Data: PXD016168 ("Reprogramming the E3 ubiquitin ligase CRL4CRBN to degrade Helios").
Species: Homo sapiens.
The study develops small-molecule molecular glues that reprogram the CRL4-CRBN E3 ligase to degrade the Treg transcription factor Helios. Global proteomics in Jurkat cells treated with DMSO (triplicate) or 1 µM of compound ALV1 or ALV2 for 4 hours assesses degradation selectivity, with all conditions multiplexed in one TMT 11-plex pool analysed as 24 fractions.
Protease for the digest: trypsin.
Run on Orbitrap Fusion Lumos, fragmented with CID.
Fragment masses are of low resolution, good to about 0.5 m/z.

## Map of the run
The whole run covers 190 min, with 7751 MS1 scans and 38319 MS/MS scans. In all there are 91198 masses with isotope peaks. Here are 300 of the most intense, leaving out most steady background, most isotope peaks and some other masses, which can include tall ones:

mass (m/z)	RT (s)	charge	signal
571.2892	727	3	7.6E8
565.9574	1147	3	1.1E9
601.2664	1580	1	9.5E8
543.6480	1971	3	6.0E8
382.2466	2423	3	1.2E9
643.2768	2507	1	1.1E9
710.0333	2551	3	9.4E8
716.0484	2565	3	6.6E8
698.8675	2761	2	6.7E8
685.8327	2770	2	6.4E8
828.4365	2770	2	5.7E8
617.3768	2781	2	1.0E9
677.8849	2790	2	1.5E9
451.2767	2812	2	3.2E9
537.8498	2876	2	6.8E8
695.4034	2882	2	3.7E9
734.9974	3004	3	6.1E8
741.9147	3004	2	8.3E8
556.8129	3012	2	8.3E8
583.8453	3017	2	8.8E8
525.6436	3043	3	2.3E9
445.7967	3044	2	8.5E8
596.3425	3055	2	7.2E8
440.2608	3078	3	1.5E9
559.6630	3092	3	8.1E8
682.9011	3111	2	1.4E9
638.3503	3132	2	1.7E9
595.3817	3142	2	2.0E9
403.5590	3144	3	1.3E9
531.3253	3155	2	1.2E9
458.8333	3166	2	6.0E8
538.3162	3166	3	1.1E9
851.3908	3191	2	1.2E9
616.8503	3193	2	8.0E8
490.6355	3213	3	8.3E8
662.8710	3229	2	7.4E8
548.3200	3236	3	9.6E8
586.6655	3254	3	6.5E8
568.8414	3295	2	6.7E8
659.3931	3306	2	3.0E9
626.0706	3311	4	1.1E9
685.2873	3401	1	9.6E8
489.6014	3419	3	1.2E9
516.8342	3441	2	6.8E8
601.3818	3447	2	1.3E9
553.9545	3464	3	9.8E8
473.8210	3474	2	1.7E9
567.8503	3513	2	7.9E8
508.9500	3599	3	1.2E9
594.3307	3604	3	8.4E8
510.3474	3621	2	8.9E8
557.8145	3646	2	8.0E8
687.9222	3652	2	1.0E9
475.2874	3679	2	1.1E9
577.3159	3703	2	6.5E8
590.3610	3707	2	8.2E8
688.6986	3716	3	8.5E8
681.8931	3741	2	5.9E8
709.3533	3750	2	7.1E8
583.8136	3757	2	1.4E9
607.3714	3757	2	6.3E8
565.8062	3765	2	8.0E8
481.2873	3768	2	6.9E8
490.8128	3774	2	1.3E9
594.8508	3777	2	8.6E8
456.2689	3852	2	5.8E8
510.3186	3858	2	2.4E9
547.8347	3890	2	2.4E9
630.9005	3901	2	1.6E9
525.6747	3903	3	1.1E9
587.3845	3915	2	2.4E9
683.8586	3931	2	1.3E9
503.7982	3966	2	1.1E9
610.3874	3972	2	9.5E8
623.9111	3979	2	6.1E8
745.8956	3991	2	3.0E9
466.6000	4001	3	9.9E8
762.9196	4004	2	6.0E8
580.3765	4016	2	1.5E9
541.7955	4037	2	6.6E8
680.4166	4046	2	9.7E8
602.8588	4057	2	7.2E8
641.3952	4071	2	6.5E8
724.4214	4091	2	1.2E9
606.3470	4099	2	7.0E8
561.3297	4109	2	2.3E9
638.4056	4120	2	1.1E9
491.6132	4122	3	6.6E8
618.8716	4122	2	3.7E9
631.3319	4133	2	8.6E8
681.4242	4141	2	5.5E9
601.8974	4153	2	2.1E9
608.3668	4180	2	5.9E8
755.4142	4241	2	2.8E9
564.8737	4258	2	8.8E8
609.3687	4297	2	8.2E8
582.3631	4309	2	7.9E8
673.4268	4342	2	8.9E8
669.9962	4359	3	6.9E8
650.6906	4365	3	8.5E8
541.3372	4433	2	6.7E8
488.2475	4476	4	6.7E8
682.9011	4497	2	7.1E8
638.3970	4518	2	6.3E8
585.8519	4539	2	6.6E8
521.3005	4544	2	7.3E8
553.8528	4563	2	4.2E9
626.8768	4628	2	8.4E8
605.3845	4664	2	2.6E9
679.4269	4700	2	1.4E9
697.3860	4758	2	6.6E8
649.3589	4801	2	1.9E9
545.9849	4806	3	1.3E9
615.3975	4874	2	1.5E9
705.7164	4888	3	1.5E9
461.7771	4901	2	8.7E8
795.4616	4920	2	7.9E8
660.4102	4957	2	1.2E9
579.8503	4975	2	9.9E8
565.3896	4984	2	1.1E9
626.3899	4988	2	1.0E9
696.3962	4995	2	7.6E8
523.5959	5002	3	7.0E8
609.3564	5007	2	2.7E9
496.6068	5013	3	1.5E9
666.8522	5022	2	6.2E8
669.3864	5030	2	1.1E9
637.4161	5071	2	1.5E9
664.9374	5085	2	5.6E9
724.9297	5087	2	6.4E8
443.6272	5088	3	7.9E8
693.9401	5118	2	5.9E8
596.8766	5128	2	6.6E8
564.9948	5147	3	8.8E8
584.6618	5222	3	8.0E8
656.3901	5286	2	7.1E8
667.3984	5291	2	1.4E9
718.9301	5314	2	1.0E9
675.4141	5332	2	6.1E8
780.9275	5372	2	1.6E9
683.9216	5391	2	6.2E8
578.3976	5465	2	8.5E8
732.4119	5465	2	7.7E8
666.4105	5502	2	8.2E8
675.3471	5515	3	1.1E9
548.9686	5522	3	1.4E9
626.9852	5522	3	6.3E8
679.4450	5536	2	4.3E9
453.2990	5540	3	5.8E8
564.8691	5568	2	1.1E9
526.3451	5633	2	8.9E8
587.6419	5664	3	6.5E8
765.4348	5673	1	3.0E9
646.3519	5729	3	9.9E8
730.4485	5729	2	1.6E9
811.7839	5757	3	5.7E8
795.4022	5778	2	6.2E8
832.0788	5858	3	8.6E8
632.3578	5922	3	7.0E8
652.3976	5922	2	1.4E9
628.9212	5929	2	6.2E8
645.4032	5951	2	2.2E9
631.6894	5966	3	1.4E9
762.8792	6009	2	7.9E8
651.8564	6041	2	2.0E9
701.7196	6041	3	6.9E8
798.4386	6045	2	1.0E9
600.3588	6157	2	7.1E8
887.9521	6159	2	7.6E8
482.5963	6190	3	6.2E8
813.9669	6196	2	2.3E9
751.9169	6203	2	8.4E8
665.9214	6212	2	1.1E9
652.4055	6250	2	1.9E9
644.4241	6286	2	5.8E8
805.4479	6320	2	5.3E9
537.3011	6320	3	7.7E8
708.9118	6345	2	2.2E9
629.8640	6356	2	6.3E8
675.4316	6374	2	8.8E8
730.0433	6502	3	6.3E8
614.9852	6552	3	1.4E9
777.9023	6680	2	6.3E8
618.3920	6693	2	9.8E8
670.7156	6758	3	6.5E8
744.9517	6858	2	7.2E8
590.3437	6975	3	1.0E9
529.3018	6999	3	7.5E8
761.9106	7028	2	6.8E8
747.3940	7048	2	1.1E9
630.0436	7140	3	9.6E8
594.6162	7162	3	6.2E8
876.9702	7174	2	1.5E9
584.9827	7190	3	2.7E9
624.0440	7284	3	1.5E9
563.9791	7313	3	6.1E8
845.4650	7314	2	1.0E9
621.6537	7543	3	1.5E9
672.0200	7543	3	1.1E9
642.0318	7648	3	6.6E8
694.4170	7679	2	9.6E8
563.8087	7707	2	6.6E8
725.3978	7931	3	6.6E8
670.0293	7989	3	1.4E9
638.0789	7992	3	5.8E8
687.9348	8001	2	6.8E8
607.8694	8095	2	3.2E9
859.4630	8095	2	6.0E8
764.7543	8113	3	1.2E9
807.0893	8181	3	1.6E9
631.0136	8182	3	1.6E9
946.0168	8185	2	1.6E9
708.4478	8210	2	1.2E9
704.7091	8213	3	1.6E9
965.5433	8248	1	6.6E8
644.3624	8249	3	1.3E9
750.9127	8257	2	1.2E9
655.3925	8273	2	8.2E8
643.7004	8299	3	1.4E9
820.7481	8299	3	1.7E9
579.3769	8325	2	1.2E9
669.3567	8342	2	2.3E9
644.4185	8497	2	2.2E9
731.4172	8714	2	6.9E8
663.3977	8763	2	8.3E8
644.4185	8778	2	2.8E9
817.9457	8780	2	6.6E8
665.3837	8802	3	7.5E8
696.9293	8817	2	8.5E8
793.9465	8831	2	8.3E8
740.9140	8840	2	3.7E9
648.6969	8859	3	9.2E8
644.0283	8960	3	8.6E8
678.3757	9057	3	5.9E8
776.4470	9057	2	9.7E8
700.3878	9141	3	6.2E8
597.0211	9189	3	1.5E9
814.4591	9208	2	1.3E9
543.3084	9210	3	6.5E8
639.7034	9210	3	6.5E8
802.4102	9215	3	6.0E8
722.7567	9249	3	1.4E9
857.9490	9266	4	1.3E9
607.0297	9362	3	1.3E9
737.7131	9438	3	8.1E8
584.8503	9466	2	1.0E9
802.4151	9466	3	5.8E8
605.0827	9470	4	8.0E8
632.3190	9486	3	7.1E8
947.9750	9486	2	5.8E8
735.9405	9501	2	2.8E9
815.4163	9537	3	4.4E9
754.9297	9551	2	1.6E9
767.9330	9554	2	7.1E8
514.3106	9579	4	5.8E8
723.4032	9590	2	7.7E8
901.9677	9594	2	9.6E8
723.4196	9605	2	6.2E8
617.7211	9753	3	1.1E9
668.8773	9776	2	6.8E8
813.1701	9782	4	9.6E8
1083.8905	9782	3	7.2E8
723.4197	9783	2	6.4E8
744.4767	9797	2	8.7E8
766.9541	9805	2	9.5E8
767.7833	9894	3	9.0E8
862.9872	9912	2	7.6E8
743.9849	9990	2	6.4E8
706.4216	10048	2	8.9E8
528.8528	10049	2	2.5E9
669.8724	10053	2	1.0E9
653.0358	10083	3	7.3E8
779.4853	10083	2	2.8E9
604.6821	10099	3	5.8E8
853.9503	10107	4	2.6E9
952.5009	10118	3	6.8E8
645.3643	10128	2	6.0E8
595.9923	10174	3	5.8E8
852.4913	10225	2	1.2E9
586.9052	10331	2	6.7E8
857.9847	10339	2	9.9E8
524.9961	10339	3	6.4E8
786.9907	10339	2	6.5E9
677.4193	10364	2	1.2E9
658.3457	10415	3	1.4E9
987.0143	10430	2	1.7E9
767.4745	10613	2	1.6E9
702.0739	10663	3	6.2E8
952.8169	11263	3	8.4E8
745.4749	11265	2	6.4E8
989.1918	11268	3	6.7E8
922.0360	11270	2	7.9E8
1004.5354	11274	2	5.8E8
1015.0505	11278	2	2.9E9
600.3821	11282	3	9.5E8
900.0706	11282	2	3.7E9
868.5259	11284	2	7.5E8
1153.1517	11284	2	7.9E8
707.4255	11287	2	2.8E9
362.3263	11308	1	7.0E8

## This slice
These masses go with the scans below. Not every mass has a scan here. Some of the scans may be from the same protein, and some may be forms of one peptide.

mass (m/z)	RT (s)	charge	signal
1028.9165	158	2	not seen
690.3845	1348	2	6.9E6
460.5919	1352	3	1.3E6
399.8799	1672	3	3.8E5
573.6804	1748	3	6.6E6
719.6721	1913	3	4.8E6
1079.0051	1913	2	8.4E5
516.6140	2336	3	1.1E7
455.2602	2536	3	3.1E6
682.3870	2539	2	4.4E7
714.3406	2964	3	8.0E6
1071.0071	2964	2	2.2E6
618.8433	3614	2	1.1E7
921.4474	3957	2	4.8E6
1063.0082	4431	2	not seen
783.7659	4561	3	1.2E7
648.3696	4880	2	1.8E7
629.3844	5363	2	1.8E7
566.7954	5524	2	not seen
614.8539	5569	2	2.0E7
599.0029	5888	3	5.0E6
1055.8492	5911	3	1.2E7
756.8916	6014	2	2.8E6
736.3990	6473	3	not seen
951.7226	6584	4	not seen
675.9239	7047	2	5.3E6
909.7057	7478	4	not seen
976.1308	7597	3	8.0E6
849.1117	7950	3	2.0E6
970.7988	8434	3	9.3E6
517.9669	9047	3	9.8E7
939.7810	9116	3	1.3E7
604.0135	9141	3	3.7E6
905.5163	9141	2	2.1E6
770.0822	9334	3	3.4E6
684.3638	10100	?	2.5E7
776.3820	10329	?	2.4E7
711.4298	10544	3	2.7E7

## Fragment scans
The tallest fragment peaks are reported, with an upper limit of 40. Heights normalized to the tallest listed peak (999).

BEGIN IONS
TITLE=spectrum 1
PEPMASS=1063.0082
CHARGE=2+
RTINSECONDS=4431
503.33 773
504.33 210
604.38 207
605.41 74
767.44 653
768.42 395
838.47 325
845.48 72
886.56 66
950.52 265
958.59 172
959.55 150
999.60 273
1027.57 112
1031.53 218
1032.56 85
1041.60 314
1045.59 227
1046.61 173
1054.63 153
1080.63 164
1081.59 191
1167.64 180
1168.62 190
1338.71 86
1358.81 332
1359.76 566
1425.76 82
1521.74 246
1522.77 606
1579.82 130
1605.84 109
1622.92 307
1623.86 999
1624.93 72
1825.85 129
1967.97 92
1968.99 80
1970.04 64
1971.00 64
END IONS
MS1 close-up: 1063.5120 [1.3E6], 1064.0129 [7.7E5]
Explained peaks:
- y7, 767.44
- y10, 1080.63
- y11, 1167.64
- y15, 1521.74
- y16, 1622.92
- b3, 503.33
- b4, 604.38
- b7, 845.48
- b8, 958.59
- b9, 1045.59
- b12, 1358.81
- y16-NH3, 1605.84
- b9-H2O, 1027.57
- b3 isotope, 504.33
- b4 isotope, 605.41
- y7 isotope, 768.42
- b9 isotope, 1046.61
Rank 1: [+229.1629]-ASDTPSGLSPTDTMGTAMR
ID confidence: fairly confident, 90%
Lower-ranked matches: n/a
Source protein: RNA polymerase II-associated protein 1 (RPAP1, Q9BWH6)

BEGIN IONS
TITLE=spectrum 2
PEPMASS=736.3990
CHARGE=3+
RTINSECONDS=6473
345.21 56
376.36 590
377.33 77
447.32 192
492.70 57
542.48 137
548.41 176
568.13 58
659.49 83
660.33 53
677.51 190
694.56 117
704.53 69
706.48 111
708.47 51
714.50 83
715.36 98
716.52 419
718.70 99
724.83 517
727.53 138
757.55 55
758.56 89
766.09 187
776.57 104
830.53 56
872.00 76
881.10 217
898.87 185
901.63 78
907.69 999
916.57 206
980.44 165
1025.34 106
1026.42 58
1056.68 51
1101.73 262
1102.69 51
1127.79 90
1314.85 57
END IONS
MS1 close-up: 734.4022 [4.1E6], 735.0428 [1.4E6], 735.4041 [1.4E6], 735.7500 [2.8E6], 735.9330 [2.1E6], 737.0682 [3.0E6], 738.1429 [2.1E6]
Explained peaks:
- y1, 376.36
- y2, 447.32
- y3, 548.41
- y4, 677.51
- y5, 776.57
- b1, 345.21
- b6, 901.63
- b8, 1101.73
- b11++, 716.52
- b12++, 766.09
- b13++, 830.53
- b14++, 881.10
- b15++, 916.57
- y4-H2O, 659.49
- y5-H2O, 758.56
- b8-H2O++, 542.48
- b14-H2O++, 872.00
- b15-H2O++, 907.69
- y1 isotope, 377.33
- b8 isotope, 1102.69
Rank 1: [+229.1629]-DIQDSLTVSNEVQ[+0.9840]TAK[+229.1629]
ID confidence: confident, 99%
Lower-ranked matches: n/a
Source protein: F-actin-capping protein subunit alpha-2 (CAPZA2, P47755)

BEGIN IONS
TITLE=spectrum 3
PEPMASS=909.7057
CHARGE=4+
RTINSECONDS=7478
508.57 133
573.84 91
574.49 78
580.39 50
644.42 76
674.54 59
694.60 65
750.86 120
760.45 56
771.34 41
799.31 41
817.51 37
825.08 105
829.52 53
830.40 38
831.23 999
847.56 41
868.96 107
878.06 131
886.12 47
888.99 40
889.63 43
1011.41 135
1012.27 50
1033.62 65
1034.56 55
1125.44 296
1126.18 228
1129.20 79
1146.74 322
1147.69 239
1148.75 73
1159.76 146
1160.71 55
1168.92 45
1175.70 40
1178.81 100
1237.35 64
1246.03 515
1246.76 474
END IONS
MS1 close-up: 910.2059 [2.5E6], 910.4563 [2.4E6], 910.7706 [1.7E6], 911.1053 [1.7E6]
Explained peaks:
- y17++, 1011.41
- y19++, 1125.44
- y19+++, 750.86
- y22++, 1246.03
- y22+++, 831.23
- b5, 760.45
- b6, 847.56
- b7, 1033.62
- b8, 1146.74
- b8++, 573.84
- y20-H2O++, 1159.76
- y22-H2O+++, 825.08
- b6-H2O, 829.52
- b8 isotope, 1147.69
Rank 1: [+229.1629]-TPMNSSWLPGSPMPQAQSPEEGQRPPAGDK[+229.1629]
ID confidence: fairly confident, 90%
Lower-ranked matches: n/a
Source protein: PH and SEC7 domain-containing protein 4 (PSD4, Q8NDX1)

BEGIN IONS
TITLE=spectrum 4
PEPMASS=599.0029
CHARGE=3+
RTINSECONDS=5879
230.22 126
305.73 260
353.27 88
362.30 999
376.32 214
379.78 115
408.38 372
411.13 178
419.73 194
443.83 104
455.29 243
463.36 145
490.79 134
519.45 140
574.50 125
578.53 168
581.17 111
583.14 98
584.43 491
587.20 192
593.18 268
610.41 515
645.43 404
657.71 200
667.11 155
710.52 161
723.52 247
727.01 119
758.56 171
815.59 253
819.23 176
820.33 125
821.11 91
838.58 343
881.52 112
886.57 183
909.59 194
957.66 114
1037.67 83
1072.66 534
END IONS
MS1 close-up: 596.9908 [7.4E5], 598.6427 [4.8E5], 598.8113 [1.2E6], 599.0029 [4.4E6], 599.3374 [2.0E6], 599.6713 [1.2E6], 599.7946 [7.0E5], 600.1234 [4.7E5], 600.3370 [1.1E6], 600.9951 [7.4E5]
Explained peaks:
- y1, 376.32
- y3, 610.41
- y3++, 305.73
- y4, 723.52
- y4++, 362.30
- y5, 838.58
- y6, 909.59
- y6++, 455.29
- y7++, 490.79
- y8, 1037.67
- y8++, 519.45
- y12++, 727.01
- b4, 645.43
- b5, 758.56
- b6, 815.59
- b6++, 408.38
- b7, 886.57
- b7++, 443.83
- b8, 957.66
- b9, 1072.66
- b12++, 710.52
- b10-H2O++, 584.43
Rank 1: [+229.1629]-IMGNLGAADID[-18.0106]HK[+229.1629]
ID confidence: fairly confident, 90%
Lower-ranked matches: n/a
Source protein: Splicing factor 3B subunit 1 (SF3B1, O75533)

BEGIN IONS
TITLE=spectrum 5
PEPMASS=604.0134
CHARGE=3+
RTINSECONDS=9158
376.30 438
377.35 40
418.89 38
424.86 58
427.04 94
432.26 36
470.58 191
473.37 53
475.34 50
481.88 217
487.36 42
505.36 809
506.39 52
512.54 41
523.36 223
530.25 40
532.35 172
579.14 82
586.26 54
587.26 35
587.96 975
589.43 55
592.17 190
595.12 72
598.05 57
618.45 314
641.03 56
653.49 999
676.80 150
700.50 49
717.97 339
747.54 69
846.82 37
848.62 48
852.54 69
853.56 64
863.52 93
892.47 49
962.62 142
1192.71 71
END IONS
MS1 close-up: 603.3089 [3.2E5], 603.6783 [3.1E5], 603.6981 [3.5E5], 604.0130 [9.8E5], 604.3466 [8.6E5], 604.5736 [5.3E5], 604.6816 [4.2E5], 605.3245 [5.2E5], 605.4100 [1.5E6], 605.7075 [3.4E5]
Explained peaks:
- y1, 376.30
- y2, 505.36
- y3, 618.45
- y4, 747.54
- y5, 848.62
- y5++, 424.86
- y9++, 676.80
- b4, 700.50
- b5, 863.52
- b5++, 432.26
- b6, 962.62
- b6++, 481.88
- b7++, 532.35
- b8, 1192.71
- b9++, 653.49
- b10++, 717.97
- y2-H2O, 487.36
- b7-H2O++, 523.36
- b8-H2O++, 587.96
- y1 isotope, 377.35
- y2 isotope, 506.39
Rank 1: [+229.1629]-EVELYVTEIEK[+229.1629]
ID confidence: confident, 99%
Lower-ranked matches: n/a
Source protein: Proteasome subunit alpha-type 8 (PSMA8, Q8TAA3)

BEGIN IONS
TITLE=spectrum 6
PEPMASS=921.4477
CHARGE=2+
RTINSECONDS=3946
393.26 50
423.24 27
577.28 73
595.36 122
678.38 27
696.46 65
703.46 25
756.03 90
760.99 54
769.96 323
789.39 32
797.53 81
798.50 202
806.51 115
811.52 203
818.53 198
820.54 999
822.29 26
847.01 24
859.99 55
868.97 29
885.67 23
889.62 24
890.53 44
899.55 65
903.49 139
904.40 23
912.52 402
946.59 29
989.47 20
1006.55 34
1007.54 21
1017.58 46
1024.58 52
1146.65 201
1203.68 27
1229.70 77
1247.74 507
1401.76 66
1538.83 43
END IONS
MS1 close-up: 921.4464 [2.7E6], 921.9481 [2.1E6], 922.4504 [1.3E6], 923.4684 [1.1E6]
Explained peaks:
- y6, 595.36
- y7, 696.46
- y10, 1024.58
- b4, 703.46
- b5, 818.53
- b6, 946.59
- b7, 1017.58
- b8, 1146.65
- b9, 1247.74
- b11, 1401.76
- b12, 1538.83
- b12++, 769.96
- b13++, 820.54
- b14++, 868.97
- y4-H2O, 423.24
- y6-H2O, 577.28
- y7-H2O, 678.38
- y10-H2O, 1006.55
- b9-H2O, 1229.70
- b13-H2O++, 811.52
- precursor-H2O++, 912.52
Rank 1: [+229.1629]-LSSWDQAETPGHTPS
ID confidence: confident, 99%
Lower-ranked matches: n/a
Source protein: Splicing factor 3B subunit 1 (SF3B1, O75533)

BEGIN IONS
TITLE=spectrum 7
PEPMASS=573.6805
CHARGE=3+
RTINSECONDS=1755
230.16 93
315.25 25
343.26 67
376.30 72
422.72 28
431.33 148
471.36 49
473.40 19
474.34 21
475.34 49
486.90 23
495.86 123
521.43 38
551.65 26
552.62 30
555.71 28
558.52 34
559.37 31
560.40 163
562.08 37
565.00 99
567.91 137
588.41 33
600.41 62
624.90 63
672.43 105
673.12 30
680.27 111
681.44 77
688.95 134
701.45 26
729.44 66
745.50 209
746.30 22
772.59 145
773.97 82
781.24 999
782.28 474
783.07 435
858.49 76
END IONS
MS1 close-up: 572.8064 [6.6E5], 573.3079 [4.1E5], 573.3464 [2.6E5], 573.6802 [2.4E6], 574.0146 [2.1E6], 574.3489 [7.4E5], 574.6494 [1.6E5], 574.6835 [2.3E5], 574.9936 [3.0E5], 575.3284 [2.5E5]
Explained peaks:
- y1, 376.30
- y3++, 431.33
- y4++, 495.86
- y5++, 560.40
- y6++, 624.90
- y7++, 688.95
- b1, 343.26
- b2, 471.36
- b3, 600.41
- b4, 729.44
- b5, 858.49
- b7++, 672.43
- y4-H2O++, 486.90
- a1, 315.25
- precursor-H2O+++, 567.91
Rank 1: [+229.1629]-LQEEEQK[+229.1629]K[+229.1629]
ID confidence: confident, 99%
Lower-ranked matches: n/a
Source protein: Targeting protein for Xklp2 (TPX2, Q9ULW0)

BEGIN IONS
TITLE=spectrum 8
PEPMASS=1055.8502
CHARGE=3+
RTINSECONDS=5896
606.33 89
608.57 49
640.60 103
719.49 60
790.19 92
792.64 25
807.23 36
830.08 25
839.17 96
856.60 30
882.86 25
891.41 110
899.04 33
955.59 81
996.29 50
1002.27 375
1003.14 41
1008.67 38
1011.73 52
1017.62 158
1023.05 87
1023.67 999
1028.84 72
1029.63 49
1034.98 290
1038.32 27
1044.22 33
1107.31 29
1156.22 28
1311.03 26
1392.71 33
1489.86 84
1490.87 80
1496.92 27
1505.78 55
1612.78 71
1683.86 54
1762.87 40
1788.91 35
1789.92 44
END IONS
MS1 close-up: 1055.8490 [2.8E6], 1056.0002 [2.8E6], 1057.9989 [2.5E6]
Explained peaks: nothing assigned
Rank 1: no confident match

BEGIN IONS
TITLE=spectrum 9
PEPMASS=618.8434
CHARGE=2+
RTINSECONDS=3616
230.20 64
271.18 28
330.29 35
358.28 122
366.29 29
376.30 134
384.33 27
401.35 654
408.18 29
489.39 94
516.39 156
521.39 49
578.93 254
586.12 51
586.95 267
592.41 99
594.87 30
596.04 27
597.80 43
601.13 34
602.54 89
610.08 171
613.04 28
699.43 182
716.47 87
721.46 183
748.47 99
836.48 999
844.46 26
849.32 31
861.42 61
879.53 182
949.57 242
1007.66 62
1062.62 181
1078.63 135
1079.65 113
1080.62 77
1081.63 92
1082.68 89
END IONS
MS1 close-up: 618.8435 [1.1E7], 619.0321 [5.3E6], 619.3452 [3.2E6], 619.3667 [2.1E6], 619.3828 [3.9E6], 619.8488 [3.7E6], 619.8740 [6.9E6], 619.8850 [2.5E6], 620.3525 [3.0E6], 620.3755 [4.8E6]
Explained peaks:
- y3, 401.35
- y4, 516.39
- y6, 716.47
- y7, 879.53
- b1, 358.28
- b2, 521.39
- b3, 592.41
- b4, 721.46
- b5, 836.48
- b6, 949.57
- b7, 1062.62
- y2-NH3, 271.18
- y3-NH3, 384.33
- y6-NH3, 699.43
- y7-H2O, 861.42
- a1, 330.29
- precursor-H2O++, 610.08
Rank 1: [+229.1629]-QYAEDLIR
ID confidence: confident, 99%
Lower-ranked matches: n/a
Source protein: Haloacid dehalogenase-like hydrolase domain-containing 5 (HDHD5, Q9BXW7)

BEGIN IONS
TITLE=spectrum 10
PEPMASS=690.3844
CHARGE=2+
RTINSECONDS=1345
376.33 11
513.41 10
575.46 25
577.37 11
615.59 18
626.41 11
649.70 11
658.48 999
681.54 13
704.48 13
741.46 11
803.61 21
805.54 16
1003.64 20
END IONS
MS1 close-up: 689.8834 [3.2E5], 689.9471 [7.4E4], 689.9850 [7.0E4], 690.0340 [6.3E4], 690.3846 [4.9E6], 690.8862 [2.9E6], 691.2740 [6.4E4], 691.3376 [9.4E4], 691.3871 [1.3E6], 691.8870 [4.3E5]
Explained peaks:
- y1, 376.33
- y3, 575.46
- y5, 803.61
- b3, 577.37
- b4-H2O, 658.48
Rank 1: [+229.1629]-M[+15.9949]AEVEAQK[+229.1629]
ID confidence: confident, 99%
Lower-ranked matches: n/a
Source protein: Targeting protein for Xklp2 (TPX2, Q9ULW0)

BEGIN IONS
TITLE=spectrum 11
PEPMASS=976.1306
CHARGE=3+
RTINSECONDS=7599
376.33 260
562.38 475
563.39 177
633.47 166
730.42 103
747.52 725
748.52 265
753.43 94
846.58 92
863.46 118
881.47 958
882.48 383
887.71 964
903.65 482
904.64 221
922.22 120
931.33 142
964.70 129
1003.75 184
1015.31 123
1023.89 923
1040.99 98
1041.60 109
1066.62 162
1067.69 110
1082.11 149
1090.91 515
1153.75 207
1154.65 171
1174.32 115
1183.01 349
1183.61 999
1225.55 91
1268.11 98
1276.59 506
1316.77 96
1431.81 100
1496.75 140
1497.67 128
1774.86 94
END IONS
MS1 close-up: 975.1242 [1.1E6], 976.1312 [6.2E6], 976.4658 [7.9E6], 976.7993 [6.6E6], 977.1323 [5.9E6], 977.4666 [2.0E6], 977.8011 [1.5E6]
Explained peaks:
- y1, 376.33
- y2, 562.38
- y3, 633.47
- y4, 747.52
- y5, 846.58
- y6, 903.65
- y7, 1066.62
- y8, 1153.75
- y9, 1316.77
- y16++, 1023.89
- b5, 753.43
- b6, 881.47
- b9, 1225.55
- b12, 1496.75
- b14++, 887.71
- b17++, 1040.99
- b18++, 1090.91
- b20++, 1183.01
- y4-NH3, 730.42
- b6-H2O, 863.46
- b15-H2O++, 922.22
- b16-H2O++, 1003.75
- b15++ or y14++, 931.33
- y2 isotope, 563.39
- y4 isotope, 748.52
- b6 isotope, 882.48
- y6 isotope, 904.64
- y7 isotope, 1067.69
- y8 isotope, 1154.65
- b12 isotope, 1497.67
Rank 1: [+229.1629]-DSM[+15.9949]SSQPSC[+57.0215]TGLNYSYGVNAWK[+229.1629]
ID confidence: confident, 99%
Lower-ranked matches: n/a
Source protein: Zinc finger MYM-type protein 3 (ZMYM3, Q14202)

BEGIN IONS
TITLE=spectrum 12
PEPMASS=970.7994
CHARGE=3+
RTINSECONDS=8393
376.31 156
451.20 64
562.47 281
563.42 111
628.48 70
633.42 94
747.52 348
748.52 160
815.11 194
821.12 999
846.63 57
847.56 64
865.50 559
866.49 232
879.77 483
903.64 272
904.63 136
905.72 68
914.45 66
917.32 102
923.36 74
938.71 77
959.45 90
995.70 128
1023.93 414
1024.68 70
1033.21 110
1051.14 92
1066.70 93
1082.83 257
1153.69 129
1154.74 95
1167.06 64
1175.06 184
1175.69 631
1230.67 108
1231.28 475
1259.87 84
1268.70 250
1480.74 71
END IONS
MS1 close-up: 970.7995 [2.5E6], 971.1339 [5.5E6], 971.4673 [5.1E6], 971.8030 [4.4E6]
Against scan 11, this peptide measures about 15.99 Da lighter. Shared peaks include scan 11's y1, y2, y3, y4, y5, y6, y7 and y8. Moved by the same mass, divided by the ion's charge: that scan's b6 to 865.50, b12 to 1480.74, b14++ to 879.77, b17++ to 1033.21, b18++ to 1082.83.
Explained peaks:
- y1, 376.31
- y2, 562.47
- y3, 633.42
- y4, 747.52
- y5, 846.63
- y6, 903.64
- y7, 1066.70
- y8, 1153.69
- b6, 865.50
- b12, 1480.74
- b14++, 879.77
- b17++, 1033.21
- b18++, 1082.83
- y20-H2O++, 1231.28
- b6-H2O, 847.56
- b16-H2O++, 995.70
- y16++ or b17-H2O++, 1023.93
- y4 isotope, 748.52
- b6 isotope, 866.49
- y6 isotope, 904.63
- y8 isotope, 1154.74
Rank 1: [+229.1629]-DSMSSQPSC[+57.0215]TGLNYSYGVNAWK[+229.1629]
ID confidence: confident, 99%
Lower-ranked matches: n/a
Source protein: Zinc finger MYM-type protein 3 (ZMYM3, Q14202)

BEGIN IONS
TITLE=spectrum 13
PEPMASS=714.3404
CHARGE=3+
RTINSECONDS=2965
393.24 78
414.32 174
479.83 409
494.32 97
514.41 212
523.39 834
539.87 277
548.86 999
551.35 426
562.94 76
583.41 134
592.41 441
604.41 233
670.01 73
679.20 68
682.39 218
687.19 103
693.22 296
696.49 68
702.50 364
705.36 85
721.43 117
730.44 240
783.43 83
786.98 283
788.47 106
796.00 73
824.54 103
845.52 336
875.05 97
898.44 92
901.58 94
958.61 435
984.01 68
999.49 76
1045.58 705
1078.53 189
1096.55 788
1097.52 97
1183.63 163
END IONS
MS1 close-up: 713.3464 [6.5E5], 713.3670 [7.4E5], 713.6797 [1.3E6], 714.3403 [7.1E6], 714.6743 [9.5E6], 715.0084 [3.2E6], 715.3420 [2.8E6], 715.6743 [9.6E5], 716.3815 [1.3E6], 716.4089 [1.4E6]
Relative to scan 1, this peptide measures about 16.00 Da heavier. Recurring here: scan 1's b4, b7, b8 and b9. Shifted by that mass: that scan's y7 to 783.43, y10 to 1096.55, y11 to 1183.63.
Explained peaks:
- y3, 393.24
- y4, 494.32
- y5, 551.35
- y6, 682.39
- y7, 783.43
- y8, 898.44
- y9, 999.49
- y10, 1096.55
- y10++, 548.86
- y11, 1183.63
- y11++, 592.41
- b4, 604.41
- b6, 788.47
- b7, 845.52
- b8, 958.61
- b8++, 479.83
- b9, 1045.58
- b9++, 523.39
- b13++, 730.44
- b14++, 796.00
- b15++, 824.54
- b16++, 875.05
- b18++, 984.01
- y10-H2O, 1078.53
- y10-H2O++, 539.87
- y11-H2O++, 583.41
- b9-H2O++, 514.41
- b10-H2O++, 562.94
- b14-H2O++, 786.98
- b17-H2O++, 901.58
- y10 isotope, 1097.52
Rank 1: [+229.1629]-ASDTPSGLSPTDTMGTAM[+15.9949]R
ID confidence: confident, 99%
Lower-ranked matches: n/a
Source protein: RNA polymerase II-associated protein 1 (RPAP1, Q9BWH6)

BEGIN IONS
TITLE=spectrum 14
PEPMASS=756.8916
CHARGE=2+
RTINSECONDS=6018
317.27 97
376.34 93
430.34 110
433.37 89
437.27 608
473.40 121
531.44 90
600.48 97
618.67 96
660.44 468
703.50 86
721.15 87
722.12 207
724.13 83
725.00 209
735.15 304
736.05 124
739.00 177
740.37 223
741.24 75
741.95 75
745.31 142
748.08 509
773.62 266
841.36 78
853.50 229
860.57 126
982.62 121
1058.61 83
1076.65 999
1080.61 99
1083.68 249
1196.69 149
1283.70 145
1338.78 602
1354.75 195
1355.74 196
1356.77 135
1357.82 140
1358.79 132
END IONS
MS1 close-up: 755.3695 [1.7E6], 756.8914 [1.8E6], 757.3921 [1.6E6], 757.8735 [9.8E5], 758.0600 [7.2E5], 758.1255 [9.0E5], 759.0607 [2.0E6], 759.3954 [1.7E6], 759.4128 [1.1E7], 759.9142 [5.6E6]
Explained peaks:
- y3, 437.27
- y6, 740.37
- y7, 853.50
- y8, 982.62
- y9, 1083.68
- y10, 1196.69
- b1, 317.27
- b2, 430.34
- b3, 531.44
- b4, 660.44
- b5, 773.62
- b6, 860.57
- b8, 1076.65
- b10, 1338.78
- b8-H2O, 1058.61
- precursor-H2O++, 748.08
- y6 isotope, 741.24
Rank 1: [+229.1629]-SLTEISTDFDR
ID confidence: confident, 99%
Lower-ranked matches: n/a
Source protein: Ubiquitin carboxyl-terminal hydrolase CYLD (CYLD, Q9NQC7)

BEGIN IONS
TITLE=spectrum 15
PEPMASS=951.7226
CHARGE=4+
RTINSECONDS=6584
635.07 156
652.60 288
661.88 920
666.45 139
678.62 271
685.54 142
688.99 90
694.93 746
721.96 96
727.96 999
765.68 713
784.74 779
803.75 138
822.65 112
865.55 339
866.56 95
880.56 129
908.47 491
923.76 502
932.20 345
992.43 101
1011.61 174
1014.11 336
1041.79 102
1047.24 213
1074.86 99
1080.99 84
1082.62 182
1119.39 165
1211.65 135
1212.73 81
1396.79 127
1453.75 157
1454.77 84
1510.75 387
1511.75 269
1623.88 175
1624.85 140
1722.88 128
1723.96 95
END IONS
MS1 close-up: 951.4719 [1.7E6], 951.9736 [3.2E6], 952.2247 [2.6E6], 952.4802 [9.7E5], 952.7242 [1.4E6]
Explained peaks:
- y6, 666.45
- y8, 880.56
- y9, 1011.61
- y10, 1082.62
- y11, 1211.65
- y14, 1453.75
- y15, 1510.75
- y16, 1623.88
- y17, 1722.88
- y21++, 1119.39
- b10++, 635.07
- b11++, 678.62
- b15++, 923.76
- b17++, 1041.79
- b17+++, 694.93
- b22+++, 822.65
- b23+++, 865.55
- b24+++, 908.47
- b25+++, 932.20
- b27+++, 1014.11
- b28+++, 1047.24
- b29+++, 1080.99
- a4, 685.54
- b19+++ or y7, 765.68
- b16++ or y29-H2O+++, 992.43
- y11 isotope, 1212.73
- y14 isotope, 1454.77
- y15 isotope, 1511.75
- y16 isotope, 1624.85
- y17 isotope, 1723.96
Rank 1: [+229.1629]-TERPVNSAALSPN[+0.9840]YDHVVLGGGQEAMDVTTTSTR
ID confidence: leaning, 65%
Lower-ranked matches: [+229.1629]-TERPVN[+0.9840]SAALSPNYDHVVLGGGQEAMDVTTTSTR, doubtful, 20%
Same sequence; the site is what is uncertain.
Source protein: Eukaryotic translation initiation factor 3 subunit I (EIF3I, Q13347)

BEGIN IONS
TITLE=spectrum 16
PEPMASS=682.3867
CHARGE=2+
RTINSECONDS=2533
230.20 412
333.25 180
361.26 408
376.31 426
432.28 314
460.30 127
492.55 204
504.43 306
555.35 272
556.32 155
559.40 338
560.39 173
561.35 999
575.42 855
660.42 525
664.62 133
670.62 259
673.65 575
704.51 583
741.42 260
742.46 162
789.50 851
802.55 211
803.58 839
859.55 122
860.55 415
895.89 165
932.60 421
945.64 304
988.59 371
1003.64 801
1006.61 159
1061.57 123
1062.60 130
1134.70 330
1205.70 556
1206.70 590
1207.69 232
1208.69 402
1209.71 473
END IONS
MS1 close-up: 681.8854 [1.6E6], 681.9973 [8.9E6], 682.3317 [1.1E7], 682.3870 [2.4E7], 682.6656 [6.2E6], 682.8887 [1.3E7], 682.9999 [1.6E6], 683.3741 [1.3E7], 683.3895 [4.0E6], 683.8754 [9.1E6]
Compared with scan 10, the neutral mass is about 16.00 Da lighter. Shared peaks include that scan's y1, y3 and y5. Shifted by that mass: that scan's b3 to 561.35.
Explained peaks:
- y1, 376.31
- y2, 504.43
- y3, 575.42
- y4, 704.51
- y5, 803.58
- y6, 932.60
- y7, 1003.64
- b1, 361.26
- b2, 432.28
- b3, 561.35
- b4, 660.42
- b5, 789.50
- b6, 860.55
- b7, 988.59
- a1, 333.25
- precursor-H2O++, 673.65
Rank 1: [+229.1629]-MAEVEAQK[+229.1629]
ID confidence: confident, 99%
Lower-ranked matches: n/a
Source protein: Targeting protein for Xklp2 (TPX2, Q9ULW0)

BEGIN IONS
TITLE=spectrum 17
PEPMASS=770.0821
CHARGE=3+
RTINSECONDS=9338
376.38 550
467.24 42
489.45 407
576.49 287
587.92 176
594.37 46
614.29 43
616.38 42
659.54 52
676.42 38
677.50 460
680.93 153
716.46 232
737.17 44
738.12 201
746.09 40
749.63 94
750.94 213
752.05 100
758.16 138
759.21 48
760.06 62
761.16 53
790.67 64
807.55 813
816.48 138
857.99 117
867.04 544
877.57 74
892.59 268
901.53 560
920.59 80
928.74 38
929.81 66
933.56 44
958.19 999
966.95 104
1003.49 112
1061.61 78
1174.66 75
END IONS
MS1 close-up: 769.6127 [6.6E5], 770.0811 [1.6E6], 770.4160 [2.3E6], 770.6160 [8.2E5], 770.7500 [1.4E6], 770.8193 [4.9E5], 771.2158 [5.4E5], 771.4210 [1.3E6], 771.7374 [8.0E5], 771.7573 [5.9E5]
Explained peaks:
- y1, 376.38
- y2, 489.45
- y3, 576.49
- y4, 677.50
- y5, 790.67
- y6, 877.57
- b3, 594.37
- b6, 933.56
- b7, 1061.61
- b8, 1174.66
- b8++, 587.92
- b9++, 616.38
- b10++, 680.93
- b11++, 716.46
- b12++, 760.06
- b13++, 816.48
- b14++, 867.04
- y4-H2O, 659.54
- b12-H2O++, 750.94
- b13-H2O++, 807.55
- b15-H2O++, 901.53
- b16-H2O++, 958.19
- y14++ or b14-H2O++, 857.99
- y16++ or b16++, 966.95
Rank 1: [+229.1629]-M[+15.9949]GC[+57.0215]PELQIGEASITSLK[+229.1629]
ID confidence: confident, 99%
Lower-ranked matches: n/a
Source protein: Transmembrane protein 209 (TMEM209, Q96SK2)

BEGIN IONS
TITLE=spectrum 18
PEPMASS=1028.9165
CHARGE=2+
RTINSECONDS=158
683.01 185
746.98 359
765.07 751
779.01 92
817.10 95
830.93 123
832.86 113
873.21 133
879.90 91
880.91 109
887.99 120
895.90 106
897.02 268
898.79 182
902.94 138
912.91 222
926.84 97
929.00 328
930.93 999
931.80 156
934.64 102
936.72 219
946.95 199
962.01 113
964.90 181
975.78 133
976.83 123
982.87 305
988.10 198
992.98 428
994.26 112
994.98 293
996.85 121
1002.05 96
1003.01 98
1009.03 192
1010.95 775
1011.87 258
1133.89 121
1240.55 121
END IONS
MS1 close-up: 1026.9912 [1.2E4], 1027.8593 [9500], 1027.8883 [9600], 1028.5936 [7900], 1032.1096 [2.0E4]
Explained peaks: nothing assigned
Rank 1: unknown

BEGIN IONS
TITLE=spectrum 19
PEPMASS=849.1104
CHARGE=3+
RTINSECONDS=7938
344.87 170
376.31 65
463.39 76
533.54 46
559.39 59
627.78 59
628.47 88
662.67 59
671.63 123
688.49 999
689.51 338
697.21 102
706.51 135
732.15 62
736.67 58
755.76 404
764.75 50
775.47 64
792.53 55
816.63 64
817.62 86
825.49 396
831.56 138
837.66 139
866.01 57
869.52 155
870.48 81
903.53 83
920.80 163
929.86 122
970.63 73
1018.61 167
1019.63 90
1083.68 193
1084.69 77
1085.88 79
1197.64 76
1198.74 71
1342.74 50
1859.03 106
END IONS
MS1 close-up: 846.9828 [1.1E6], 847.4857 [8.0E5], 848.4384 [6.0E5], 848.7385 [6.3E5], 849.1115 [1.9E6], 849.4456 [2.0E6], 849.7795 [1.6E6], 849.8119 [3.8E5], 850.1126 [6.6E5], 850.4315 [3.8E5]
Explained peaks:
- y1, 376.31
- y2, 463.39
- y4, 688.49
- y4++, 344.87
- y5, 816.63
- y6, 903.53
- y7, 1018.61
- y12++, 732.15
- b3, 559.39
- b4, 706.51
- b5, 869.52
- b6, 970.63
- b7, 1083.68
- b8, 1197.64
- b9++, 627.78
- b10++, 671.63
- b12++, 764.75
- b15++, 929.86
- b18++, 1085.88
- b10-H2O++, 662.67
- b12-H2O++, 755.76
- y15++ or b15-H2O++, 920.80
- y4 isotope, 689.51
- b5 isotope, 870.48
- y7 isotope, 1019.63
- b7 isotope, 1084.69
- b8 isotope, 1198.74
Rank 1: [+229.1629]-SELFYTLNGSSVDSQPQSK[+229.1629]
ID confidence: confident, 99%
Lower-ranked matches: n/a
Source protein: Ubiquitin carboxyl-terminal hydrolase CYLD (CYLD, Q9NQC7)

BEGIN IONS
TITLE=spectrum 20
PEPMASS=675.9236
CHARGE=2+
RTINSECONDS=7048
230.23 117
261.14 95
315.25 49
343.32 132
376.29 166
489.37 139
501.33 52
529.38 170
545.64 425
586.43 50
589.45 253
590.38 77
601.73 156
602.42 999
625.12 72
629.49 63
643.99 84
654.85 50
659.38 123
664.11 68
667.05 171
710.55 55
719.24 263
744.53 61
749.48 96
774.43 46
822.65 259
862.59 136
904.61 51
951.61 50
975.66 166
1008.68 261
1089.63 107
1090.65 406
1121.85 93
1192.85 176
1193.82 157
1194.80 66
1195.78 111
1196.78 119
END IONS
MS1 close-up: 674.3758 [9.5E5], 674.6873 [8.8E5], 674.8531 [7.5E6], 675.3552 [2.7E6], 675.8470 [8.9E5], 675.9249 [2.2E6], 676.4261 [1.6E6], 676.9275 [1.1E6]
Explained peaks:
- y1, 376.29
- y2, 489.37
- y3, 602.42
- y5, 822.65
- y6, 951.61
- y7, 1008.68
- b1, 343.32
- b3, 529.38
- b4, 586.43
- b5, 749.48
- b6, 862.59
- b7, 975.66
- a1, 315.25
- a3, 501.33
- precursor-H2O++, 667.05
Rank 1: [+229.1629]-IGQ[+0.9840]GYLIK[+229.1629]
ID confidence: confident, 99%
Lower-ranked matches: n/a
Source protein: Large ribosomal subunit protein uL3 (RPL3, P39023)

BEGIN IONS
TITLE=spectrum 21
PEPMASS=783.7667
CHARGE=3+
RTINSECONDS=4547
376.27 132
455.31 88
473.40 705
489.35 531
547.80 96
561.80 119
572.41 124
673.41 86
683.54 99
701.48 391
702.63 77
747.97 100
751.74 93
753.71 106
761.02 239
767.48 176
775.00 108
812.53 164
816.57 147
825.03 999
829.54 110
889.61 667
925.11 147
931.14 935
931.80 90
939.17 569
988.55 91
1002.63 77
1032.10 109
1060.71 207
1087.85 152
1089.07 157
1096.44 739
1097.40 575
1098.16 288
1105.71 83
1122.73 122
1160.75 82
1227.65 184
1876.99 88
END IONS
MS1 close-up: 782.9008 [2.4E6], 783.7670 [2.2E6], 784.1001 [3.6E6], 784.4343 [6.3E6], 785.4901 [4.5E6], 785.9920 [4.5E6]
Explained peaks:
- y1, 376.27
- y2, 473.40
- y3, 572.41
- y4, 701.48
- y5, 816.57
- y7, 1002.63
- y9, 1227.65
- y12++, 761.02
- y15++, 931.14
- y16++, 988.55
- y17++, 1032.10
- b3, 489.35
- b5, 673.41
- b6, 829.54
- b9, 1122.73
- b9++, 561.80
- b13++, 767.48
- b14++, 825.03
- b15++, 889.61
- b16, 1876.99
- b16++, 939.17
- y4-H2O, 683.54
- b6-NH3, 812.53
- b9-NH3, 1105.71
- y4 isotope, 702.63
Rank 1: [+229.1629]-GSDALRPPVPQGEDEVPK[+229.1629]
ID confidence: confident, 99%
Lower-ranked matches: n/a
Source protein: EH domain-binding protein 1-like protein 1 (EHBP1L1, Q8N3D4)

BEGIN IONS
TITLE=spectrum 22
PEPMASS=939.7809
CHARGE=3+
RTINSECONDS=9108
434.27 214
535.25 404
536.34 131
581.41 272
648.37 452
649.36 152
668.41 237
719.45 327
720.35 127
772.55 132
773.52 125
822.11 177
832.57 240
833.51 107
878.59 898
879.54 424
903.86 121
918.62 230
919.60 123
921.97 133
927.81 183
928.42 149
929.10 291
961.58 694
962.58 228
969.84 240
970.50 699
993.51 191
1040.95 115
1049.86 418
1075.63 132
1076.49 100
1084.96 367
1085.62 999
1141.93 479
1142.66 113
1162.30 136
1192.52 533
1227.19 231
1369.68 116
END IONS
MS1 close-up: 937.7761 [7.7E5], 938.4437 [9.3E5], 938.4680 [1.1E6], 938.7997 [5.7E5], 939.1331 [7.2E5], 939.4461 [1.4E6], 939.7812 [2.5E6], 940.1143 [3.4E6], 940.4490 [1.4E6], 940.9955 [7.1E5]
Explained peaks: nothing assigned
Rank 1: no confident match

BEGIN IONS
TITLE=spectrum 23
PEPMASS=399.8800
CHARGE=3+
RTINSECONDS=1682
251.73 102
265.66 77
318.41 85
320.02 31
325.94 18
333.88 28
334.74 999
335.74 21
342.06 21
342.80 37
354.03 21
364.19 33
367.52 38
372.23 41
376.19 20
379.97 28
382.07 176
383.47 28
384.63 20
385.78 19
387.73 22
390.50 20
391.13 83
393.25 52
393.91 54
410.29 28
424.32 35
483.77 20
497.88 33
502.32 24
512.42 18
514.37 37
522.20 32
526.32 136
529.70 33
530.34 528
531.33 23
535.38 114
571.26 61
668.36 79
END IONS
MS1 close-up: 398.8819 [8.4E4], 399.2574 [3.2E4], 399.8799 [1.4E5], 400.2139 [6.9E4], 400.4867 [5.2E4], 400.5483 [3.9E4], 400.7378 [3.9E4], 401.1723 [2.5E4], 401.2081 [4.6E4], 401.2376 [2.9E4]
Explained peaks:
- y4, 530.34
- b1, 393.25
- b3, 668.36
- b3++, 334.74
- y4 isotope, 531.33
Rank 1: [+229.1629]-YM[+15.9949]QQNIR
ID confidence: leaning, 65%
Lower-ranked matches: other, doubtful, 35%
Source protein: Cadherin-2 (CDH2, P19022), if the peptide is right

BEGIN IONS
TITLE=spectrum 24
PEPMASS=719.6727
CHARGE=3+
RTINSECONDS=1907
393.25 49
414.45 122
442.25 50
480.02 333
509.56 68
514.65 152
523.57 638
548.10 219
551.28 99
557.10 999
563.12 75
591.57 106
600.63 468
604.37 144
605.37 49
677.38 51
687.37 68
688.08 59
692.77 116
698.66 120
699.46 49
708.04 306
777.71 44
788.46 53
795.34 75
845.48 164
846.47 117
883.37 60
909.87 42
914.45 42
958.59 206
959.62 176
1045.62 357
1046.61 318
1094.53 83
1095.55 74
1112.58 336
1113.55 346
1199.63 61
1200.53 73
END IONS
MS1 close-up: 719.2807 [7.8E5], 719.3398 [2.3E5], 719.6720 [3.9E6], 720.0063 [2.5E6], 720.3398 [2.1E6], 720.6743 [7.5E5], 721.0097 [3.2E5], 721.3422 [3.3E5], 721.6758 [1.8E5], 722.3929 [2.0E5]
Relative to scan 13, this peptide measures about 16.00 Da heavier. Shared peaks include scan 13's b6, b7, b8, b8++, b9, b9++, y3 and y5. Shifted by that mass, divided by the ion's charge: scan 13's y8 to 914.45, y10 to 1112.58, y10++ to 557.10, y11 to 1199.63, y11++ to 600.63.
Explained peaks:
- y3, 393.25
- y5, 551.28
- y8, 914.45
- y10, 1112.58
- y10++, 557.10
- y11, 1199.63
- y11++, 600.63
- y15++, 777.71
- b4, 604.37
- b6, 788.46
- b7, 845.48
- b8, 958.59
- b8++, 480.02
- b9, 1045.62
- b9++, 523.57
- y10-H2O, 1094.53
- y11-H2O++, 591.57
- b4 isotope, 605.37
Rank 1: [+229.1629]-ASDTPSGLSPTDTM[+15.9949]GTAM[+15.9949]R
ID confidence: confident, 99%
Lower-ranked matches: n/a
Source protein: RNA polymerase II-associated protein 1 (RPAP1, Q9BWH6)

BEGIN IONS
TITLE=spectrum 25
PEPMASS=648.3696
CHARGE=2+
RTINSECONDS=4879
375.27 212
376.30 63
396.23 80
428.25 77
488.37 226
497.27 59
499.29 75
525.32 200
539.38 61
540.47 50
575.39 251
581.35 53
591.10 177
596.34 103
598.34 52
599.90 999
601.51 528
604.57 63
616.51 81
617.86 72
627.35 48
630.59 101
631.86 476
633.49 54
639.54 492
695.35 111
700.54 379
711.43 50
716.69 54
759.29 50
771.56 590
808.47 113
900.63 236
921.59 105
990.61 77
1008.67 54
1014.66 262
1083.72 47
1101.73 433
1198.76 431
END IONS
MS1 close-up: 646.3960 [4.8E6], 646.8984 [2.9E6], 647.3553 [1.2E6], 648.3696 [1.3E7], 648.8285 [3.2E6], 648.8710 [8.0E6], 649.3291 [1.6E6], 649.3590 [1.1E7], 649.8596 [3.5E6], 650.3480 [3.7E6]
Explained peaks:
- y3, 375.27
- y4, 488.37
- y5, 601.51
- b4, 695.35
- b5, 808.47
- b6, 921.59
- b7, 1008.67
- b7-H2O, 990.61
- precursor-H2O++, 639.54
- y3 isotope, 376.30
Rank 1: [+229.1629]-M[+15.9949]FNGIISIR
ID confidence: doubtful, 30%
Lower-ranked matches: other, leaning, 70%
Source protein: Intraflagellar transport protein 122 homolog (IFT122, Q9HBG6), if the peptide is right

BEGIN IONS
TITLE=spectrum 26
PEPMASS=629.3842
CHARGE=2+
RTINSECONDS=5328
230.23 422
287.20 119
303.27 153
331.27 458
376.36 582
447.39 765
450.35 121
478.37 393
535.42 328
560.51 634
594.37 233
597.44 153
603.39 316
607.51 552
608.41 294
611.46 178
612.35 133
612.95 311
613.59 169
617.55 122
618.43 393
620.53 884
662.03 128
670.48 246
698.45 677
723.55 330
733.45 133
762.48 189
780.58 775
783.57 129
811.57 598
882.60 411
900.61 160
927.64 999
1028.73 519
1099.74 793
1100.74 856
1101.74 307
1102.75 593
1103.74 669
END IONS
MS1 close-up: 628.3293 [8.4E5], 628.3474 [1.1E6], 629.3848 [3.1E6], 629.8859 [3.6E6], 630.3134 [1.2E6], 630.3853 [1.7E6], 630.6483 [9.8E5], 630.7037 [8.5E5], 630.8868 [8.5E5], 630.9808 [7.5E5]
Explained peaks:
- y1, 376.36
- y2, 447.39
- y3, 560.51
- y4, 723.55
- y5, 780.58
- y6, 927.64
- b1, 331.27
- b2, 478.37
- b3, 535.42
- b4, 698.45
- b5, 811.57
- b6, 882.60
- a1, 303.27
- a2, 450.35
- a4, 670.48
- a5, 783.57
- precursor-H2O++, 620.53
Rank 1: [+229.1629]-TFGYIAK[+229.1629]
ID confidence: confident, 99%
Lower-ranked matches: n/a
Source protein: Splicing factor 3B subunit 1 (SF3B1, O75533)

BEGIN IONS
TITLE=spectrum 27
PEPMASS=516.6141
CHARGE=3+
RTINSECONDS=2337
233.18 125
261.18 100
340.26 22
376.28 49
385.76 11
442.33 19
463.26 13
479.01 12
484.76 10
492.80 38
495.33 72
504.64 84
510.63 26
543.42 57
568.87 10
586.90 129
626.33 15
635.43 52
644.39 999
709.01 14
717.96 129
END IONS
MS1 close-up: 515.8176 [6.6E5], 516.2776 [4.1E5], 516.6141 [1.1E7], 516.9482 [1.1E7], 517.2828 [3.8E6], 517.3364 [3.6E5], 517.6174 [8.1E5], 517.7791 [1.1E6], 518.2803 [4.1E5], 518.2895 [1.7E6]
Explained peaks:
- y6++, 492.80
- y7++, 543.42
- y9++, 644.39
- y10++, 717.96
- b2, 261.18
- b4, 463.26
- y9-H2O++, 635.43
- a2, 233.18
- y8++ or b10++, 586.90
- precursor-H2O+++, 510.63
Rank 1: LFDSTTLEHQK[+229.1629]
ID confidence: confident, 99%
Lower-ranked matches: n/a
Source protein: Eukaryotic translation initiation factor 3 subunit I (EIF3I, Q13347)

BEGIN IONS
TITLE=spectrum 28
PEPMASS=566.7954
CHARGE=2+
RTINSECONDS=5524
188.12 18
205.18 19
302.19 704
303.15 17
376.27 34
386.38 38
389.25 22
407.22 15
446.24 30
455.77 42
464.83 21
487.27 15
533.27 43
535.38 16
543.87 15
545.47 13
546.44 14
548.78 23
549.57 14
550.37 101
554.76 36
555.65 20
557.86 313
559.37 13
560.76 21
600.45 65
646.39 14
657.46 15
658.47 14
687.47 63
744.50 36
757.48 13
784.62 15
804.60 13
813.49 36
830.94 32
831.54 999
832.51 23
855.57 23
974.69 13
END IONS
Explained peaks:
- y1, 205.18
- y2, 302.19
- y3, 389.25
- y4, 446.24
- y5, 533.27
- b3, 600.45
- b4, 687.47
- b5, 744.50
- b6, 831.54
- b6-H2O, 813.49
- precursor-H2O++, 557.86
- b6 isotope, 832.51
Rank 1: [+229.1629]-EQLSGSPW
ID confidence: confident, 99%
Lower-ranked matches: n/a
Source protein: Mixed lineage kinase domain-like protein (MLKL, Q8NB16)

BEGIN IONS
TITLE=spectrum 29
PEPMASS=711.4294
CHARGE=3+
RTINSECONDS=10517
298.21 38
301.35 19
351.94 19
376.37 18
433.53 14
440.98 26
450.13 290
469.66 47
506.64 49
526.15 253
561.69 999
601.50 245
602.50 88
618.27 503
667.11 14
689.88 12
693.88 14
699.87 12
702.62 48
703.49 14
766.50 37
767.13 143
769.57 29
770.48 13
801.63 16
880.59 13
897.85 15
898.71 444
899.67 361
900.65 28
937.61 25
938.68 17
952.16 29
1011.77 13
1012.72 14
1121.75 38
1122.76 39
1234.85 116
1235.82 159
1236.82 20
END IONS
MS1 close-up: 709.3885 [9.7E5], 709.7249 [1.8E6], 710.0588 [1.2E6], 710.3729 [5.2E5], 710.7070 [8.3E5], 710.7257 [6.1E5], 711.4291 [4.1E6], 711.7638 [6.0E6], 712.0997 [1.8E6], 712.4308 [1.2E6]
Explained peaks:
- y1, 376.37
- y3, 601.50
- y4, 702.62
- y5, 801.63
- y6, 898.71
- y6++, 450.13
- y7, 1011.77
- y7++, 506.64
- b5, 769.57
- b7, 937.61
- b8++, 526.15
- b9, 1121.75
- b9++, 561.69
- b10, 1234.85
- b10++, 618.27
- b13++, 766.50
- y3 isotope, 602.50
- y4 isotope, 703.49
- b5 isotope, 770.48
- b7 isotope, 938.68
Rank 1: [+229.1629]-LEPEAPALALPVTPQK[+229.1629]
ID confidence: confident, 99%
Lower-ranked matches: n/a
Source protein: RNA polymerase II-associated protein 1 (RPAP1, Q9BWH6)

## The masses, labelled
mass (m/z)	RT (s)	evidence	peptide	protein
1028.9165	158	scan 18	unknown	-
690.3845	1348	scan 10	[+229.1629]-M[+15.9949]AEVEAQK[+229.1629]	TPX2
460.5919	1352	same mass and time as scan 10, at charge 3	[+229.1629]-M[+15.9949]AEVEAQK[+229.1629]	TPX2
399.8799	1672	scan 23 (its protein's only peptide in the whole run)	[+229.1629]-YM[+15.9949]QQNIR (uncertain)	CDH2, if the peptide is right (rests on one peptide)
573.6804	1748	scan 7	[+229.1629]-LQEEEQK[+229.1629]K[+229.1629]	TPX2
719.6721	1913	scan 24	[+229.1629]-ASDTPSGLSPTDTM[+15.9949]GTAM[+15.9949]R	RPAP1
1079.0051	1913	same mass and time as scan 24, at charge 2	[+229.1629]-ASDTPSGLSPTDTM[+15.9949]GTAM[+15.9949]R	RPAP1
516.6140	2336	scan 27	LFDSTTLEHQK[+229.1629]	EIF3I
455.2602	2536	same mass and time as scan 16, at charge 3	[+229.1629]-MAEVEAQK[+229.1629]	TPX2
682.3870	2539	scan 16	[+229.1629]-MAEVEAQK[+229.1629]	TPX2
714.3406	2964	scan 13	[+229.1629]-ASDTPSGLSPTDTMGTAM[+15.9949]R	RPAP1
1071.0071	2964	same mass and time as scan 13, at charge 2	[+229.1629]-ASDTPSGLSPTDTMGTAM[+15.9949]R	RPAP1
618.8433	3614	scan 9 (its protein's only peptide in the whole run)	[+229.1629]-QYAEDLIR	HDHD5 (rests on one peptide)
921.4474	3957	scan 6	[+229.1629]-LSSWDQAETPGHTPS	SF3B1
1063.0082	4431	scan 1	[+229.1629]-ASDTPSGLSPTDTMGTAMR	RPAP1
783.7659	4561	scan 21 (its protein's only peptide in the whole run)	[+229.1629]-GSDALRPPVPQGEDEVPK[+229.1629]	EHBP1L1 (rests on one peptide)
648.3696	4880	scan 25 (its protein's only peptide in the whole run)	[+229.1629]-M[+15.9949]FNGIISIR (only a guess)	IFT122, if the peptide is right (rests on one peptide)
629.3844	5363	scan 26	[+229.1629]-TFGYIAK[+229.1629]	SF3B1
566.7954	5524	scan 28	[+229.1629]-EQLSGSPW	MLKL
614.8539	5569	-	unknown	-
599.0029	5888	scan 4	[+229.1629]-IMGNLGAADID[-18.0106]HK[+229.1629]	SF3B1
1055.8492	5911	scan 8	unknown	-
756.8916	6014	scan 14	[+229.1629]-SLTEISTDFDR	CYLD
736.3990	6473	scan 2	[+229.1629]-DIQDSLTVSNEVQ[+0.9840]TAK[+229.1629]	CAPZA2
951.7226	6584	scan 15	[+229.1629]-TERPVNSAALSPN[+0.9840]YDHVVLGGGQEAMDVTTTSTR (site uncertain)	EIF3I
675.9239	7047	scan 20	[+229.1629]-IGQ[+0.9840]GYLIK[+229.1629]	RPL3
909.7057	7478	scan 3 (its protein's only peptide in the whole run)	[+229.1629]-TPMNSSWLPGSPMPQAQSPEEGQRPPAGDK[+229.1629]	PSD4 (rests on one peptide)
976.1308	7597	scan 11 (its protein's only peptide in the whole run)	[+229.1629]-DSM[+15.9949]SSQPSC[+57.0215]TGLNYSYGVNAWK[+229.1629]	ZMYM3 (rests on one peptide)
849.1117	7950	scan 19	[+229.1629]-SELFYTLNGSSVDSQPQSK[+229.1629]	CYLD
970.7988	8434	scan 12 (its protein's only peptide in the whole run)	[+229.1629]-DSMSSQPSC[+57.0215]TGLNYSYGVNAWK[+229.1629]	ZMYM3 (rests on one peptide)
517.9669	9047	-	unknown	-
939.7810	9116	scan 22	unknown	-
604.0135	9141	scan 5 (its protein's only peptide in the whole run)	[+229.1629]-EVELYVTEIEK[+229.1629]	PSMA8 (rests on one peptide)
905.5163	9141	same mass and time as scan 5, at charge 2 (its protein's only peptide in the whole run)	[+229.1629]-EVELYVTEIEK[+229.1629]	PSMA8 (rests on one peptide)
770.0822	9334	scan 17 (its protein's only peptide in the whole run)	[+229.1629]-M[+15.9949]GC[+57.0215]PELQIGEASITSLK[+229.1629]	TMEM209 (rests on one peptide)
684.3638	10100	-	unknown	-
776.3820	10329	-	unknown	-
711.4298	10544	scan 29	[+229.1629]-LEPEAPALALPVTPQK[+229.1629]	RPAP1

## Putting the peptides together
- Scans 1, 13, 24 and 29: 2 peptides of RNA polymerase II-associated protein 1 (RPAP1, Q9BWH6). These scans cover residues 309-324 and 1113-1131 of its 1393 residues.
- Scans 4, 6 and 26: 3 peptides of Splicing factor 3B subunit 1 (SF3B1, O75533). These scans cover residues 215-229, 875-887 and 1080-1086 of its 1304 residues.
- Scans 7, 10 and 16: 2 peptides of Targeting protein for Xklp2 (TPX2, Q9ULW0). These scans cover residues 678-685 and 694-701 of its 747 residues.
- Scans 14 and 19: 2 peptides of Ubiquitin carboxyl-terminal hydrolase CYLD (CYLD, Q9NQC7). These scans cover residues 352-370 and 387-397 of its 956 residues.
- Scans 15 and 27: 2 peptides of Eukaryotic translation initiation factor 3 subunit I (EIF3I, Q13347). These scans cover residues 214-224 and 228-261 of its 325 residues.